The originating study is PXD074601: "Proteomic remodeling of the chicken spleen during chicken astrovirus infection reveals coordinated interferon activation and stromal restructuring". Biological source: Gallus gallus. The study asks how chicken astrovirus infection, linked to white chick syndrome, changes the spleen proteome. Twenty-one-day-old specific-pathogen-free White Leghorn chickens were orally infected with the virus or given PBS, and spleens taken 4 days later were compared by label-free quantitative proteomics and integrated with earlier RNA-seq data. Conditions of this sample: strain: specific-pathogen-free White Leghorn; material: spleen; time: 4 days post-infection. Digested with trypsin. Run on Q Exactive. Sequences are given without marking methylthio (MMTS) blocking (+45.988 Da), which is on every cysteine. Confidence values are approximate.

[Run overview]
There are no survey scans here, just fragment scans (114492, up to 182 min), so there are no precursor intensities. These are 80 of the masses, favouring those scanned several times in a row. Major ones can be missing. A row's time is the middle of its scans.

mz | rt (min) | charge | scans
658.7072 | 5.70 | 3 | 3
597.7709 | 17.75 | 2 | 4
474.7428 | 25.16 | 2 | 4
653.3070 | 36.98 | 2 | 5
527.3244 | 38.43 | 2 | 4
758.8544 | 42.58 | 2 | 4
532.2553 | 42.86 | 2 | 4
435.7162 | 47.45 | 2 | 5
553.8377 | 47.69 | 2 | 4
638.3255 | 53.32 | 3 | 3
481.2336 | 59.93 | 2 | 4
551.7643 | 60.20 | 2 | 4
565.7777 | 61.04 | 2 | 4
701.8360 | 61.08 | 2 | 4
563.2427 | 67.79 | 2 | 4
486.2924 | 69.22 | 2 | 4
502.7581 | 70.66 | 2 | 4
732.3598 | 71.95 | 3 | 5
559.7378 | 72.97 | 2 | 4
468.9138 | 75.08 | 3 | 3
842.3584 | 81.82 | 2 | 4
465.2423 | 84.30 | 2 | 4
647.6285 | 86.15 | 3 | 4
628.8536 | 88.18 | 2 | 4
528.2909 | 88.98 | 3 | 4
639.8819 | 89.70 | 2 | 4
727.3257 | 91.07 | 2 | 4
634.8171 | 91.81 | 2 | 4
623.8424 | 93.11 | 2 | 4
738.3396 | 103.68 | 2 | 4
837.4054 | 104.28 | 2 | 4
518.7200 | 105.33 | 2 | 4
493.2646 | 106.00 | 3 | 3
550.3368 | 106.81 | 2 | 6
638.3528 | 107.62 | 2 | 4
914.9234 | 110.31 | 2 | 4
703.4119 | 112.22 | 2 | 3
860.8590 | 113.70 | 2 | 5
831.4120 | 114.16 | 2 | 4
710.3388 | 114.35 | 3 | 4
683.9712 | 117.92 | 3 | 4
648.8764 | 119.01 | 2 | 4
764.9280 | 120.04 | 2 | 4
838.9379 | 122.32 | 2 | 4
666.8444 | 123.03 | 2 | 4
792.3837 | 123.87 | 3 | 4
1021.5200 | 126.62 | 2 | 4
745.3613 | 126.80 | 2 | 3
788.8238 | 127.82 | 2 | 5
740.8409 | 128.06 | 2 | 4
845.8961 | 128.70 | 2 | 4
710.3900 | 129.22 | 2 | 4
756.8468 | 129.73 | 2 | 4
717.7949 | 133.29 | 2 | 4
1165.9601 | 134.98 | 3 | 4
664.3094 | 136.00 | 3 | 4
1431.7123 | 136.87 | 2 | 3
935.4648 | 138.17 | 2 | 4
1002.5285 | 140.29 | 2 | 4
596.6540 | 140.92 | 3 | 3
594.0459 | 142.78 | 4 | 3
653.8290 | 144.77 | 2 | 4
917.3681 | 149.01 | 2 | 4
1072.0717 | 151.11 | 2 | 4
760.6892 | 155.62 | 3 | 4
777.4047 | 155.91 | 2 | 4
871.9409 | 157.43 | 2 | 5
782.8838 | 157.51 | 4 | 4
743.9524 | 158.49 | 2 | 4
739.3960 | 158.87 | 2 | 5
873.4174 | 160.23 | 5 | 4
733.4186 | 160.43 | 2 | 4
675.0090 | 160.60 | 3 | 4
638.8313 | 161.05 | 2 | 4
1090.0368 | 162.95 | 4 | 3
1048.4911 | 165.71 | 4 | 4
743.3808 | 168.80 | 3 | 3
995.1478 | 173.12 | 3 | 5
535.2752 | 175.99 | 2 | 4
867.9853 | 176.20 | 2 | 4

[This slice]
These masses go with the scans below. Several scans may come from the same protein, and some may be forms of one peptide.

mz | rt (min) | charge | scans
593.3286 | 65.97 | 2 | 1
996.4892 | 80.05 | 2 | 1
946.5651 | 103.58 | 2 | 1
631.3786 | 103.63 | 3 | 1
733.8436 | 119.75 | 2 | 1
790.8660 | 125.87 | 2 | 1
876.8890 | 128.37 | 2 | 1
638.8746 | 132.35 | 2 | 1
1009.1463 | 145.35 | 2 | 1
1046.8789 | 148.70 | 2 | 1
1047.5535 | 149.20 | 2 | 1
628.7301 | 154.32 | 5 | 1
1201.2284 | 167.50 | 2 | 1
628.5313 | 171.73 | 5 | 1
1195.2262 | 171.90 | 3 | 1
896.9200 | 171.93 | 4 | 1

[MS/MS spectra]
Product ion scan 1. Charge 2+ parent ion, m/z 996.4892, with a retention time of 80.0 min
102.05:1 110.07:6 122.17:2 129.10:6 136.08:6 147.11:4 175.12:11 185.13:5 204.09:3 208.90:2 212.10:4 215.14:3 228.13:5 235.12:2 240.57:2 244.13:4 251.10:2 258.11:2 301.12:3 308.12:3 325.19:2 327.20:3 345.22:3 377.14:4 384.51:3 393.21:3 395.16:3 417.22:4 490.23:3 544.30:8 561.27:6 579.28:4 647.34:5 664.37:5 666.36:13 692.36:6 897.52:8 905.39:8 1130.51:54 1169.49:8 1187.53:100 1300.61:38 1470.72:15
Fragment annotation: 175.12 y1+; 417.22 y3+; 905.39 y7+; 1130.51 y10+; 1187.53 y11+; 1300.61 y12+; 1470.72 y14+; 185.13 b2+; 579.28 b6+; 692.36 b7+; 561.27 b6-H2O+; 664.37 a7+; 212.10 internal GPG; 251.10 internal SY; 308.12 internal SYG; 325.19 internal LGPG; 395.16 internal SSYG; 136.08 immonium Y
Possible peptides:
1) LASSYGLLGPGATEEENQR (confidence 99%)

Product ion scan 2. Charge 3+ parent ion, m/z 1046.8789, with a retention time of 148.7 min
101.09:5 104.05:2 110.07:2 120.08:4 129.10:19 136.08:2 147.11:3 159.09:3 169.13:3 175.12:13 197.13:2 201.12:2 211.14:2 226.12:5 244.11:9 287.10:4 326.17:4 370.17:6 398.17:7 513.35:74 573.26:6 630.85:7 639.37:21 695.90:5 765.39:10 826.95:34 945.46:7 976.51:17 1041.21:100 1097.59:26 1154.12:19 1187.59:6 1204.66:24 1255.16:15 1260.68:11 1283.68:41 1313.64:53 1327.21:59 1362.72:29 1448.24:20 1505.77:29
Fragment annotation: 175.12 y1+; 513.35 y4+; 639.37 y11++; 695.90 y12++; 826.95 y14++; 976.51 y17++; 1097.59 y19++; 1154.12 y20++; 1204.66 y21++; 1255.16 y22++; 1283.68 y23++; 1327.21 y24++; 1362.72 y25++; 1448.24 y27++; 1505.77 y28++; 573.26 b6+; 945.46 b10+; 1187.59 b12+; 1313.64 b25++; 630.85 y11-NH3++; 226.12 b2-H2O+; 398.17 b4-NH3+; 1041.21 precursor-NH3+++; 211.14 internal LP; 287.10 internal DGN
Possible peptides:
1) KDGNASGTTLLEALDCILPPTRPTDKPLR (confidence 98%)

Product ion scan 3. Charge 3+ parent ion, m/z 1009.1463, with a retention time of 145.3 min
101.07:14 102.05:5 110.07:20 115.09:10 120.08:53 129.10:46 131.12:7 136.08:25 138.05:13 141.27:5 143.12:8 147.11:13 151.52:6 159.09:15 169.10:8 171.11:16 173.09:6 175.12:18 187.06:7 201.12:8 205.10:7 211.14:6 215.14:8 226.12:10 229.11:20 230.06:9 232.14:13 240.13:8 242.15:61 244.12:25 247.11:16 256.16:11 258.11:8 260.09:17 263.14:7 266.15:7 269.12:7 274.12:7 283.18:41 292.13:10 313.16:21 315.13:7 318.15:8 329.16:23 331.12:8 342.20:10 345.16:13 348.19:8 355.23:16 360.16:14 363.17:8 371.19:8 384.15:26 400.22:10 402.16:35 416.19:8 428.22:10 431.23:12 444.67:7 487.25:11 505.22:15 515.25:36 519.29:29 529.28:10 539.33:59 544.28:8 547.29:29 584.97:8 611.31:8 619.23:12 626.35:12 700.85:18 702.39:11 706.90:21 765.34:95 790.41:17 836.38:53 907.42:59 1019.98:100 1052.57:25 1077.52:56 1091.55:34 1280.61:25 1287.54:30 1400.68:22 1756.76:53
Fragment annotation: 175.12 y1+; 232.14 y2+; 539.33 y5+; 702.39 y6+; 1280.61 y11+; 1756.76 y15+; 1019.98 y18++; 331.12 b4+; 402.16 b5+; 515.25 b6+; 384.15 b5-H2O+; 487.25 a6+; 258.11 internal DAA; 283.18 internal PGK; 342.20 internal IVE; 345.16 internal FSQ-H2O; 355.23 internal AAIV; 360.16 internal VEM; 363.17 internal FSQ; 371.19 internal DAAI; 101.07 immonium Q; 120.08 immonium F; 136.08 immonium Y
Possible peptides:
1) SGDAAIVEMIPGKPMCVESFSQYPPLGR (confidence 90%)

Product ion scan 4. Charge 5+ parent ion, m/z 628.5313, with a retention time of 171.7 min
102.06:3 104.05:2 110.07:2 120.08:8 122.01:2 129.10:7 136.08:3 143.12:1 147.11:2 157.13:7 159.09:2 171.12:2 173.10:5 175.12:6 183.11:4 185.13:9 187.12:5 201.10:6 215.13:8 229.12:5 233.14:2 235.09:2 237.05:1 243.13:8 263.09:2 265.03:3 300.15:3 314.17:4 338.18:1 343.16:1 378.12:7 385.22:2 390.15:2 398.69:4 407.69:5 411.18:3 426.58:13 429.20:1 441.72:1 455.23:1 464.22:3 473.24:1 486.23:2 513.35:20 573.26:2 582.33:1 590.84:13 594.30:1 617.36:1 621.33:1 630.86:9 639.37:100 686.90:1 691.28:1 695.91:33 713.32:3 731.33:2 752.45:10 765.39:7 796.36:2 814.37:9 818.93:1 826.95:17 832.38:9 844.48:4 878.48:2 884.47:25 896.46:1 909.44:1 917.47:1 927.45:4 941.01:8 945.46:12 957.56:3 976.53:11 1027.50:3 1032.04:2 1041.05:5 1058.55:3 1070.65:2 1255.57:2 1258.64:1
The same neutral mass as scan 2, at another charge, but 23 min later. Shared peaks include that scan's b6+, b10+, y1+, y4+, y11++, y12++, y14++ and y17++.
Fragment annotation: 175.12 y1+; 513.35 y4+; 590.84 y10++; 639.37 y11++; 426.58 y11+++; 695.91 y12++; 752.45 y13++; 826.95 y14++; 884.47 y15++; 941.01 y16++; 976.53 y17++; 1041.05 y18++; 486.23 b5+; 573.26 b6+; 731.33 b8+; 832.38 b9+; 945.46 b10+; 473.24 b10++; 1058.55 b11+; 594.30 b12++; 1258.64 b13+; 582.33 y10-NH3++; 630.86 y11-NH3++; 686.90 y12-H2O++; 1032.04 y18-H2O++; 713.32 b8-H2O+; 814.37 b9-H2O+; 407.69 b9-H2O++; 927.45 b10-H2O+; 917.47 a10+; 185.13 internal AL; 229.12 internal LD; 235.09 internal CI-CO; 243.13 internal LE; 263.09 internal CI; 300.15 internal ALD; 314.17 internal LEA; 378.12 internal LDC; 429.20 internal EALD; 102.06 immonium E
Possible peptides:
1) KDGNASGTTLLEALDCILPPTRPTDKPLR (confidence 99%)

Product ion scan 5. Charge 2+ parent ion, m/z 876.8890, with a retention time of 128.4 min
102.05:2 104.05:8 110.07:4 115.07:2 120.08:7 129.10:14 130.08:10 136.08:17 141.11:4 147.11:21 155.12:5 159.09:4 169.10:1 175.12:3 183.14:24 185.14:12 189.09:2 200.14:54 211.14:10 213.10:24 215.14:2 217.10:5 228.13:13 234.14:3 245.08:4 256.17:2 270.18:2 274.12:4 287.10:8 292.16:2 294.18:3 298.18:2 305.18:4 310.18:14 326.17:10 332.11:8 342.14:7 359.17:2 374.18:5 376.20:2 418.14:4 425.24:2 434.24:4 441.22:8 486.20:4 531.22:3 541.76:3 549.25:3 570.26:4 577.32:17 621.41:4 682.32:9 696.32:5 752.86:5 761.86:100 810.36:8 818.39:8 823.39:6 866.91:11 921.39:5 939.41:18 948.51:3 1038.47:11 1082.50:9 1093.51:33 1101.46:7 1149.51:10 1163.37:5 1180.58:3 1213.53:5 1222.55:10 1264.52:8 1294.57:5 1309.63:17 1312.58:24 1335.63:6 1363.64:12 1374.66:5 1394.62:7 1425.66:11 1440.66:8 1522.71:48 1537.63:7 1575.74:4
Fragment annotation: 147.11 y1+; 294.18 y2+; 577.32 y4+; 1093.51 y9+; 1222.55 y10+; 1335.63 y11+; 287.10 b3+; 418.14 b4+; 531.22 b5+; 102.05 immonium E; 104.05 immonium M; 120.08 immonium F; 159.09 immonium W
Possible peptides:
1) GDNMLEPSSNMPWFK (confidence 99%)

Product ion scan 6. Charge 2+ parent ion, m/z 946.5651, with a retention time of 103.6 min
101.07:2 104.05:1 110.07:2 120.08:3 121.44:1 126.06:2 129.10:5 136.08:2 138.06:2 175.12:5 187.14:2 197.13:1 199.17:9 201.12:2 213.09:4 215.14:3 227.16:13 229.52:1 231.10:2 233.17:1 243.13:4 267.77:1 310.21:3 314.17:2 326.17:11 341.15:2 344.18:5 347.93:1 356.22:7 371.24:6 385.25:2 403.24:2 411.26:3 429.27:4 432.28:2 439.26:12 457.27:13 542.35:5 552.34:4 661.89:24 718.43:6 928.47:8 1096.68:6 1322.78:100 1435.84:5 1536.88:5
Fragment annotation: 175.12 y1+; 371.24 y3+; 1096.68 y10+; 1322.78 y12+; 661.89 y12++; 1435.84 y13+; 718.43 y13++; 1536.88 y14+; 356.22 b3+; 457.27 b4+; 439.26 b4-H2O+; 552.34 b5-H2O+; 429.27 a4+; 187.14 internal TL-CO; 197.13 internal PV; 201.12 internal TV; 213.09 internal ET-H2O; 215.14 internal TL; 231.10 internal ET; 243.13 internal LE; 326.17 internal LET-H2O; 344.18 internal LET
Possible peptides:
1) ILETLPEGTVLLNKPVR (confidence 90%)

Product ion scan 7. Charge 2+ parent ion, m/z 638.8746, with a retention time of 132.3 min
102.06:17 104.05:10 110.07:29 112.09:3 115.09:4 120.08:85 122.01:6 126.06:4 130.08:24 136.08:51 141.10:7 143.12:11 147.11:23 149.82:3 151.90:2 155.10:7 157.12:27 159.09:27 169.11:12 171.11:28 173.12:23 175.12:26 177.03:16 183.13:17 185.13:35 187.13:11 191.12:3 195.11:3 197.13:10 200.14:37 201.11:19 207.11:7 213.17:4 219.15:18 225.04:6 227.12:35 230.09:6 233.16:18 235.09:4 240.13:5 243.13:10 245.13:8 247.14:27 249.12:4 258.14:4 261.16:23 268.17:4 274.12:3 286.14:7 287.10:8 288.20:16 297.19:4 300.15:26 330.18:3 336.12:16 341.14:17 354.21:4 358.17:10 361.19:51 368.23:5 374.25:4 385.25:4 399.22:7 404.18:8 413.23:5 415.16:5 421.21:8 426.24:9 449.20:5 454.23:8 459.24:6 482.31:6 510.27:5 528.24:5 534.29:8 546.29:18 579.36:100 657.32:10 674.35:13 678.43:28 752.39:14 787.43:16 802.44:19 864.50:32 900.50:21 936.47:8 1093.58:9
Fragment annotation: 175.12 y1+; 288.20 y2+; 385.25 y3+; 482.31 y4+; 579.36 y5+; 678.43 y6+; 864.50 y7+; 171.11 b2+; 300.15 b3+; 413.23 b4+; 368.23 y3-NH3+; 143.12 a2+; 102.06 immonium E; 112.09 immonium R-NH3; 159.09 immonium W
Possible peptides:
1) LGELWVPPPLR (confidence 99%)

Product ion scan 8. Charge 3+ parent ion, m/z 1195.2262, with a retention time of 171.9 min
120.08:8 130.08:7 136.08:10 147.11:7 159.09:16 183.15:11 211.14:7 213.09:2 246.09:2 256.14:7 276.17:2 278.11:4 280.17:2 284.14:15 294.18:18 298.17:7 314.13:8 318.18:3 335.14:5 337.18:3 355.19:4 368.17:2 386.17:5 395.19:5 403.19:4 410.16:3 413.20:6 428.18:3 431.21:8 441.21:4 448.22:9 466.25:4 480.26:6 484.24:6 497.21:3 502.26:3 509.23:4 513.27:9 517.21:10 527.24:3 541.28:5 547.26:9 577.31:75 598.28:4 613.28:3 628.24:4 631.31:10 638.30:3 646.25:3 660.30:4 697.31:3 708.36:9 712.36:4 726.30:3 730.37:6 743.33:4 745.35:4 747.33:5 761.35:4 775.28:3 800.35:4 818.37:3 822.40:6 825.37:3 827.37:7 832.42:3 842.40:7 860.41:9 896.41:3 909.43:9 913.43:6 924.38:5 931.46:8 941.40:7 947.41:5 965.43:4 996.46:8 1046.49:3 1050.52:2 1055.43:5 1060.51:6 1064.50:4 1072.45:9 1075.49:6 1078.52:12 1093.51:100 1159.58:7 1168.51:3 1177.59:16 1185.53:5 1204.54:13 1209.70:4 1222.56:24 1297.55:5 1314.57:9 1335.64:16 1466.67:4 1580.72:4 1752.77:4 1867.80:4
Relative to scan 5, the neutral mass is about 1830.89 Da heavier. Shared peaks include that scan's y1+, y2+, y4+, y9+, y10+ and y11+.
Fragment annotation: 147.11 y1+; 294.18 y2+; 480.26 y3+; 577.31 y4+; 708.36 y5+; 822.40 y6+; 909.43 y7+; 996.46 y8+; 1093.51 y9+; 547.26 y9++; 1222.56 y10+; 1335.64 y11+; 1466.67 y12+; 1580.72 y13+; 1752.77 y15+; 448.22 b4+; 660.30 b6+; 761.35 b7+; 860.41 b8+; 931.46 b9+; 1078.52 b10+; 1177.59 b11+; 276.17 y2-H2O+; 403.19 y6-NH3++; 1204.54 y10-H2O+; 743.33 b7-H2O+; 842.40 b8-H2O+; 1060.51 b10-H2O+; 1159.58 b11-H2O+; 832.42 a8+; 1050.52 a10+; 213.09 internal PD; 246.09 internal NM; 256.14 internal PW-CO; 278.11 internal YN; 284.14 internal PW; 314.13 internal PDT; 318.18 internal VAF; 386.17 internal PSSN; 428.18 internal NPDT; 484.24 internal PDTVA; 517.21 internal PSSNM; 541.28 internal PISGW; 631.31 internal PDTVAF; 120.08 immonium F; 136.08 immonium Y; 159.09 immonium W
Possible peptides:
1) IGYNPDTVAFVPISGWNGDNMLEPSSNMPWFK (confidence 99%)

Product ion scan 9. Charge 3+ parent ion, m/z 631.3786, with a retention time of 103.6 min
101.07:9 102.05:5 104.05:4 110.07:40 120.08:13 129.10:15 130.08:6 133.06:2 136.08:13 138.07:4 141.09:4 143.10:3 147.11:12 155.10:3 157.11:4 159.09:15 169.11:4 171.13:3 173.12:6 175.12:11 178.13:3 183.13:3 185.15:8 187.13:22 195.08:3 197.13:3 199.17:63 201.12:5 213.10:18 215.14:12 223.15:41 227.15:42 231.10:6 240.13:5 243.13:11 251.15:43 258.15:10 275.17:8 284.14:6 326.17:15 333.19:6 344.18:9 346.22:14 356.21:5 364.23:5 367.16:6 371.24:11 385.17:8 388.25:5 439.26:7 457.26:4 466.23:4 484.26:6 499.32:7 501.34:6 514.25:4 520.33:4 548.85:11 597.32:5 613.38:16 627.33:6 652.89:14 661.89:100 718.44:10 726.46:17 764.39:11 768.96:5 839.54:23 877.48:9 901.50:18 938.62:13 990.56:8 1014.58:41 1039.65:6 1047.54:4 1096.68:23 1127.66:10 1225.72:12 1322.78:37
The same neutral mass as scan 6, at another charge and at about the same time. Recurring here: scan 6's b3+, b4+, y1+, y3+, y10+, y12+, y12++ and y13++.
Fragment annotation: 175.12 y1+; 371.24 y3+; 613.38 y5+; 726.46 y6+; 839.54 y7+; 938.62 y8+; 1039.65 y9+; 520.33 y9++; 1096.68 y10+; 548.85 y10++; 1225.72 y11+; 1322.78 y12+; 661.89 y12++; 718.44 y13++; 768.96 y14++; 356.21 b3+; 457.26 b4+; 652.89 y12-H2O++; 439.26 b4-H2O+; 258.15 internal GTV; 326.17 internal LET-H2O; 344.18 internal LET; 385.17 internal PEGT; 597.32 internal PEGTVL
Possible peptides:
1) ILETLPEGTVLLNKPVR (confidence 99%)

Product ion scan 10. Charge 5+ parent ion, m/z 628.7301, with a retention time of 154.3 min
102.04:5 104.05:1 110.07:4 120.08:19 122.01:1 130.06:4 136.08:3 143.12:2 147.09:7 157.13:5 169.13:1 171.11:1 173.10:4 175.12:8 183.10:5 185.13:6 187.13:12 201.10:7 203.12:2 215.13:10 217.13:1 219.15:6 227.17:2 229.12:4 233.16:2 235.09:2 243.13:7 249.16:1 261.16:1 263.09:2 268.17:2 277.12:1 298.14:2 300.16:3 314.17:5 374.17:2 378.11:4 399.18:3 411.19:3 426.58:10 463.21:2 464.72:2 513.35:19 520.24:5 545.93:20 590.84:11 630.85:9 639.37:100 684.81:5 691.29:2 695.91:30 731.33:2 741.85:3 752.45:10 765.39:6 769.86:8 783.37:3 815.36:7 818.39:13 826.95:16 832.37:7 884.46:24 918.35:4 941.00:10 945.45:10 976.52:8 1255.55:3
Fragment annotation: 175.12 y1+; 513.35 y4+; 590.84 y10++; 639.37 y11++; 426.58 y11+++; 695.91 y12++; 752.45 y13++; 826.95 y14++; 884.46 y15++; 941.00 y16++; 976.52 y17++; 731.33 b8+; 832.37 b9+; 945.45 b10+; 815.36 b9-NH3+; 464.72 b10-NH3++; 227.17 internal LL; 229.12 internal LD; 235.09 internal CI-CO; 243.13 internal LE; 263.09 internal CI; 300.16 internal ALD; 314.17 internal LEA; 378.11 internal LDC
Possible peptides:
1) KDGNASGTTLLEALDCILPPTRPTDKPLR as its M+1 isotope (confidence 90%)

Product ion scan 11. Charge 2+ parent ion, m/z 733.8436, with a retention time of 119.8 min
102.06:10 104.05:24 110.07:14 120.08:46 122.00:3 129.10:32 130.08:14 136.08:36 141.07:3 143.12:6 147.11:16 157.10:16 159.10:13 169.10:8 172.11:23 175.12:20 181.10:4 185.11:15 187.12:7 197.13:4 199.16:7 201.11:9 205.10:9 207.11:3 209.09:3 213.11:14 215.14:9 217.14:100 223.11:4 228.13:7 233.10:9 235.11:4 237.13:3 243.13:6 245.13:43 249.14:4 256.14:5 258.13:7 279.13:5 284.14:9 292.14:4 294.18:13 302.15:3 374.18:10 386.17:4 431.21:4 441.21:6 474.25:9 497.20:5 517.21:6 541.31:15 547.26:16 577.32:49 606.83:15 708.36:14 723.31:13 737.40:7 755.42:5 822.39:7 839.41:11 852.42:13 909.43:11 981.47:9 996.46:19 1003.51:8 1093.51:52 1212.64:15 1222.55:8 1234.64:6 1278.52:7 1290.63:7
Against scan 5, this peptide measures about 286.09 Da lighter. Recurring here: scan 5's y4+, y9+ and y10+. Moved by the same mass: scan 5's b5+ to 245.13 (b2+ here).
Fragment annotation: 577.32 y4+; 708.36 y5+; 909.43 y7+; 996.46 y8+; 1093.51 y9+; 547.26 y9++; 1222.55 y10+; 245.13 b2+; 374.18 b3+; 217.14 a2+; 243.13 internal LE; 256.14 internal PW-CO; 284.14 internal PW; 386.17 internal PSSN; 431.21 internal PWF; 517.21 internal PSSNM; 102.06 immonium E; 104.05 immonium M; 120.08 immonium F
Possible peptides:
1) MLEPSSNMPWFK (confidence 99%)

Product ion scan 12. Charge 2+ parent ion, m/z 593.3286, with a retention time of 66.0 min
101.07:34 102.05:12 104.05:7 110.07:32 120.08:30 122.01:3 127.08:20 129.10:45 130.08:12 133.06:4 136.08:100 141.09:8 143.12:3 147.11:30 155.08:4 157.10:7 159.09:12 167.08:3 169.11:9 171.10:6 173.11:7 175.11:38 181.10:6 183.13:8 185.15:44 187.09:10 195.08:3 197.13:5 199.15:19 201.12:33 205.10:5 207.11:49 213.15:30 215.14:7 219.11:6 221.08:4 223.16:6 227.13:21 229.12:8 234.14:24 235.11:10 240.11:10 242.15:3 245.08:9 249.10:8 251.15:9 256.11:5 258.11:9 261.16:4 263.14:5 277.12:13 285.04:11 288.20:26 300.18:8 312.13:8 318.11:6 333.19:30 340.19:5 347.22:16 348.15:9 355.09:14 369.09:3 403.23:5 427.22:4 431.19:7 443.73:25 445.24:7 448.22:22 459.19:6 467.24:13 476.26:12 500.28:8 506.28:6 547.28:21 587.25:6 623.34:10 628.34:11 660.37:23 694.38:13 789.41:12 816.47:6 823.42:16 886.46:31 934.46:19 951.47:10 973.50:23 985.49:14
Fragment annotation: 333.19 y3+; 448.22 y4+; 547.28 y5+; 660.37 y6+; 789.41 y7+; 886.46 y8+; 443.73 y8++; 973.50 y9+; 431.19 y4-NH3+
Possible peptides:
1) VLSPELVN[Deamidated]GTR (confidence 99%)

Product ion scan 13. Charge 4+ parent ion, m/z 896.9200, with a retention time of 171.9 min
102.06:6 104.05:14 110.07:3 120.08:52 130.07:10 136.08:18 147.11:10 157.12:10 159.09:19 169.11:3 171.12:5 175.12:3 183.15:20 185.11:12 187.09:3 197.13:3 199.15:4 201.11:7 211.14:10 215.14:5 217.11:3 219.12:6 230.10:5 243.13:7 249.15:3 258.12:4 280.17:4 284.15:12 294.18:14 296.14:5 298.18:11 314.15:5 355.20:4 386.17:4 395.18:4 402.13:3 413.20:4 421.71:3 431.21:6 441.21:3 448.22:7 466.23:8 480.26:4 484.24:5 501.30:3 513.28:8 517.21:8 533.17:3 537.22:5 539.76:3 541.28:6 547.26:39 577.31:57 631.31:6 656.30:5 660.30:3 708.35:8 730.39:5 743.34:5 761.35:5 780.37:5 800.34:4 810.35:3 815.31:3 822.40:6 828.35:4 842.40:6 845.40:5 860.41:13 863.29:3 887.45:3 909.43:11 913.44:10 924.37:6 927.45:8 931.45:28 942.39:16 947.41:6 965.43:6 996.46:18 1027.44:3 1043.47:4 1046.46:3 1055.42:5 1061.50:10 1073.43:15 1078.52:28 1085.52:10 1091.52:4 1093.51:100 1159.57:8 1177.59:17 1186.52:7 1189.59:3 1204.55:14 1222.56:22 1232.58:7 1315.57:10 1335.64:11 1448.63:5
Against scan 8, the neutral mass is about 0.99 Da heavier. Recurring here: scan 8's y5+, y6+, y7+, y8+, y9+, y9++, y10+ and y11+.
Fragment annotation: 147.11 y1+; 294.18 y2+; 480.26 y3+; 577.31 y4+; 708.35 y5+; 822.40 y6+; 909.43 y7+; 996.46 y8+; 1093.51 y9+; 547.26 y9++; 1222.56 y10+; 1335.64 y11+; 1027.44 y17++; 1204.55 y21++; 448.22 b4+; 660.30 b6+; 761.35 b7+; 860.41 b8+; 931.45 b9+; 1078.52 b10+; 1177.59 b11+; 743.34 b7-H2O+; 913.44 b9-H2O+; 1061.50 b10-NH3+; 1159.57 b11-H2O+; 183.15 internal PI-CO; 197.13 internal VP; 211.14 internal PI; 243.13 internal LE; 280.17 internal PIS-H2O; 298.18 internal PIS; 355.20 internal PISG; 386.17 internal PSSN; 413.20 internal PDTV; 431.21 internal PWF; 484.24 internal PDTVA; 517.21 internal PSSNM; 541.28 internal PISGW; 656.30 internal PISGWN[Deamidated]; 102.06 immonium E; 104.05 immonium M; 120.08 immonium F; 136.08 immonium Y; 159.09 immonium W
Possible peptides:
1) IGYNPDTVAFVPISGWN[Deamidated]GDNMLEPSSNMPWFK (confidence 50%)
2) IGYNPDTVAFVPISGWNGDNMLEPSSNMPWFK as its M+1 isotope (confidence 30%)
3) IGYNPDTVAFVPISGWNGDN[Deamidated]MLEPSSNMPWFK (confidence 10%)
The 1 Da shift has two readings: isotope or deamidation.

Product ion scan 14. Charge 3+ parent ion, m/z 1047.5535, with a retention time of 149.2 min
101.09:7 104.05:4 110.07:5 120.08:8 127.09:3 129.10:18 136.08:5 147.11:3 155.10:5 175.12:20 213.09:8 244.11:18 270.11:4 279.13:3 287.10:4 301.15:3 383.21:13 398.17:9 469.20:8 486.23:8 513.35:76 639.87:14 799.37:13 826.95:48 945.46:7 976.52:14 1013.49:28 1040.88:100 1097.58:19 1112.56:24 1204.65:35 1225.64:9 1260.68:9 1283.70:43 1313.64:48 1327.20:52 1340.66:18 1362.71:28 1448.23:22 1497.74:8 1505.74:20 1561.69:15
Fragment annotation: 175.12 y1+; 513.35 y4+; 826.95 y14++; 976.52 y17++; 1097.58 y19++; 1204.65 y21++; 1283.70 y23++; 1327.20 y24++; 1362.71 y25++; 1448.23 y27++; 1505.74 y28++; 301.15 b3+; 486.23 b5+; 945.46 b10+; 1313.64 b25++; 1260.68 y11-NH3+; 398.17 b4-NH3+; 469.20 b5-NH3+; 1040.88 precursor-H2O+++; 287.10 internal DGN
Possible peptides:
1) KDGNASGTTLLEALDCILPPTRPTDKPLR as its M+2 isotope (confidence 90%)

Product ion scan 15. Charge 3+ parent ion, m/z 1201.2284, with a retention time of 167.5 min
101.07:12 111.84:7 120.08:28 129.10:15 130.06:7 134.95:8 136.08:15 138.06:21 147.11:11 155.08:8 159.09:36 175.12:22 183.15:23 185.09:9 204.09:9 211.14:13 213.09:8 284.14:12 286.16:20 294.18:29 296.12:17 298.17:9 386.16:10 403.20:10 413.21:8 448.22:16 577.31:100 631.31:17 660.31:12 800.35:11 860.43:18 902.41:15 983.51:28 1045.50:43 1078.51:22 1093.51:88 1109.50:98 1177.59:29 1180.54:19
Fragment annotation: 147.11 y1+; 294.18 y2+; 577.31 y4+; 1093.51 y9+; 448.22 b4+; 660.31 b6+; 860.43 b8+; 1078.51 b10+; 1177.59 b11+; 185.09 internal PS; 213.09 internal PD; 284.14 internal PW; 298.17 internal PIS; 631.31 internal PDTVAF; 120.08 immonium F; 136.08 immonium Y; 159.09 immonium W
Possible peptides:
1) IGYNPDTVAFVPISGWNGDNM[Oxidation]LEPSSNMPWFK as its M+2 isotope (confidence 50%)
2) IGYNPDTVAFVPISGWNGDNMLEPSSNM[Oxidation]PWFK as its M+2 isotope (confidence 15%)
3) IGYNPDTVAFVP[Oxidation]ISGWNGDNMLEPSSNMPWFK as its M+2 isotope (confidence 15%)
4) IGYNPDTVAFVPISGWNGDNMLEP[Oxidation]SSNMPWFK as its M+2 isotope (confidence 5%)
5) none of these (confidence 15%)
Same sequence; the site is what is uncertain.

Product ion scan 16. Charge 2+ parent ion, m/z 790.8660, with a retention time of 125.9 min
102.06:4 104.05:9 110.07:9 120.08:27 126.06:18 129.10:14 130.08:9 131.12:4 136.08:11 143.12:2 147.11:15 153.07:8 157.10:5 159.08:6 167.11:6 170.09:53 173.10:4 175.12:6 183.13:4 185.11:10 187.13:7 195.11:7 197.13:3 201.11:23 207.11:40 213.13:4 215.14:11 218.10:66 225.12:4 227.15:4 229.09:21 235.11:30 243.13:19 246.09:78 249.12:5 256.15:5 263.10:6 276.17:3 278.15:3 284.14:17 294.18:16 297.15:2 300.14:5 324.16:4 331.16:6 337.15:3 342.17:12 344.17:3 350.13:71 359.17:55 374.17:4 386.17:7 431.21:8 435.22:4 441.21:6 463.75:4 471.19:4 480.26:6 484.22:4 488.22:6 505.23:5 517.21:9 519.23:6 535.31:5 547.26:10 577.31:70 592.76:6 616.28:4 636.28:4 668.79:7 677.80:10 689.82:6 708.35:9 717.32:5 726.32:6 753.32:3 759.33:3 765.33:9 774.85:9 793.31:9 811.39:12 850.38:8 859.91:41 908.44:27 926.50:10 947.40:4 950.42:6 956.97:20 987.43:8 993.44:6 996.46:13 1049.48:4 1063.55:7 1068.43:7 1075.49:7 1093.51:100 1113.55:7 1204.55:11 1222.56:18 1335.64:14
Compared with scan 11, the neutral mass is about 114.04 Da heavier. Recurring here: that scan's y4+, y5+, y8+, y9+, y9++ and y10+. Shifted by that mass: that scan's b2+ to 359.17 (b3+ here), b3+ to 488.22 (b4+ here).
Fragment annotation: 147.11 y1+; 294.18 y2+; 480.26 y3+; 577.31 y4+; 708.35 y5+; 996.46 y8+; 1093.51 y9+; 547.26 y9++; 1222.56 y10+; 1335.64 y11+; 246.09 b2+; 359.17 b3+; 488.22 b4+; 129.10 y1-H2O+; 1204.55 y10-H2O+; 471.19 b4-NH3+; 218.10 a2+; 215.14 internal LE-CO; 225.12 internal LE-H2O; 243.13 internal LE; 386.17 internal PSSN; 431.21 internal PWF; 517.21 internal PSSNM; 102.06 immonium E; 104.05 immonium M; 120.08 immonium F
Possible peptides:
1) NMLEPSSNMPWFK (confidence 99%)

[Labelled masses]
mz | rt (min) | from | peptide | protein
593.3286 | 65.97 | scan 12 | VLSPELVN[Deamidated]GTR | PAOX
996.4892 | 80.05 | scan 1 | LASSYGLLGPGATEEENQR | PAOX
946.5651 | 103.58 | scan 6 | ILETLPEGTVLLNKPVR | PAOX
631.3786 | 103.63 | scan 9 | ILETLPEGTVLLNKPVR | PAOX
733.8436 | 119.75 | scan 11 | MLEPSSNMPWFK | EEF1A
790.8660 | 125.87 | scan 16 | NMLEPSSNMPWFK | EEF1A
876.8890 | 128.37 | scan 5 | GDNMLEPSSNMPWFK | EEF1A
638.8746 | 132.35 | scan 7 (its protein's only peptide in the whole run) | LGELWVPPPLR | N-acetyltransferase domain-containing protein (A0A8V0X4I0) (rests on one peptide)
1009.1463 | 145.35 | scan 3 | SGDAAIVEMIPGKPMCVESFSQYPPLGR | a variant or close relative of EEF1A
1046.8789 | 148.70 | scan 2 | KDGNASGTTLLEALDCILPPTRPTDKPLR | EEF1A
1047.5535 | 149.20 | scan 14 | KDGNASGTTLLEALDCILPPTRPTDKPLR as its M+2 isotope | EEF1A
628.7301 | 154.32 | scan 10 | KDGNASGTTLLEALDCILPPTRPTDKPLR as its M+1 isotope | EEF1A
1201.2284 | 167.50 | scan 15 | IGYNPDTVAFVPISGWNGDNM[Oxidation]LEPSSNMPWFK as its M+2 isotope (site uncertain) | EEF1A
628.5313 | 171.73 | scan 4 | KDGNASGTTLLEALDCILPPTRPTDKPLR | EEF1A
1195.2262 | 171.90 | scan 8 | IGYNPDTVAFVPISGWNGDNMLEPSSNMPWFK | EEF1A
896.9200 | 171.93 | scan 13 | IGYNPDTVAFVPISGWN[Deamidated]GDNMLEPSSNMPWFK (uncertain) | EEF1A

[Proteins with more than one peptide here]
- Scans 1, 6, 9 and 12: 3 peptides of Peroxisomal N(1)-acetyl-spermine/spermidine oxidase (PAOX, A0A8V0ZQU7). These scans cover residues 74-92, 112-122 and 223-239 of its 542 residues.
- Scans 2, 3, 4, 5, 8, 10, 11, 13, 14, 15 and 16: 6 peptides of Elongation factor 1-alpha 1 (EEF1A, Q90835) or of its close relatives.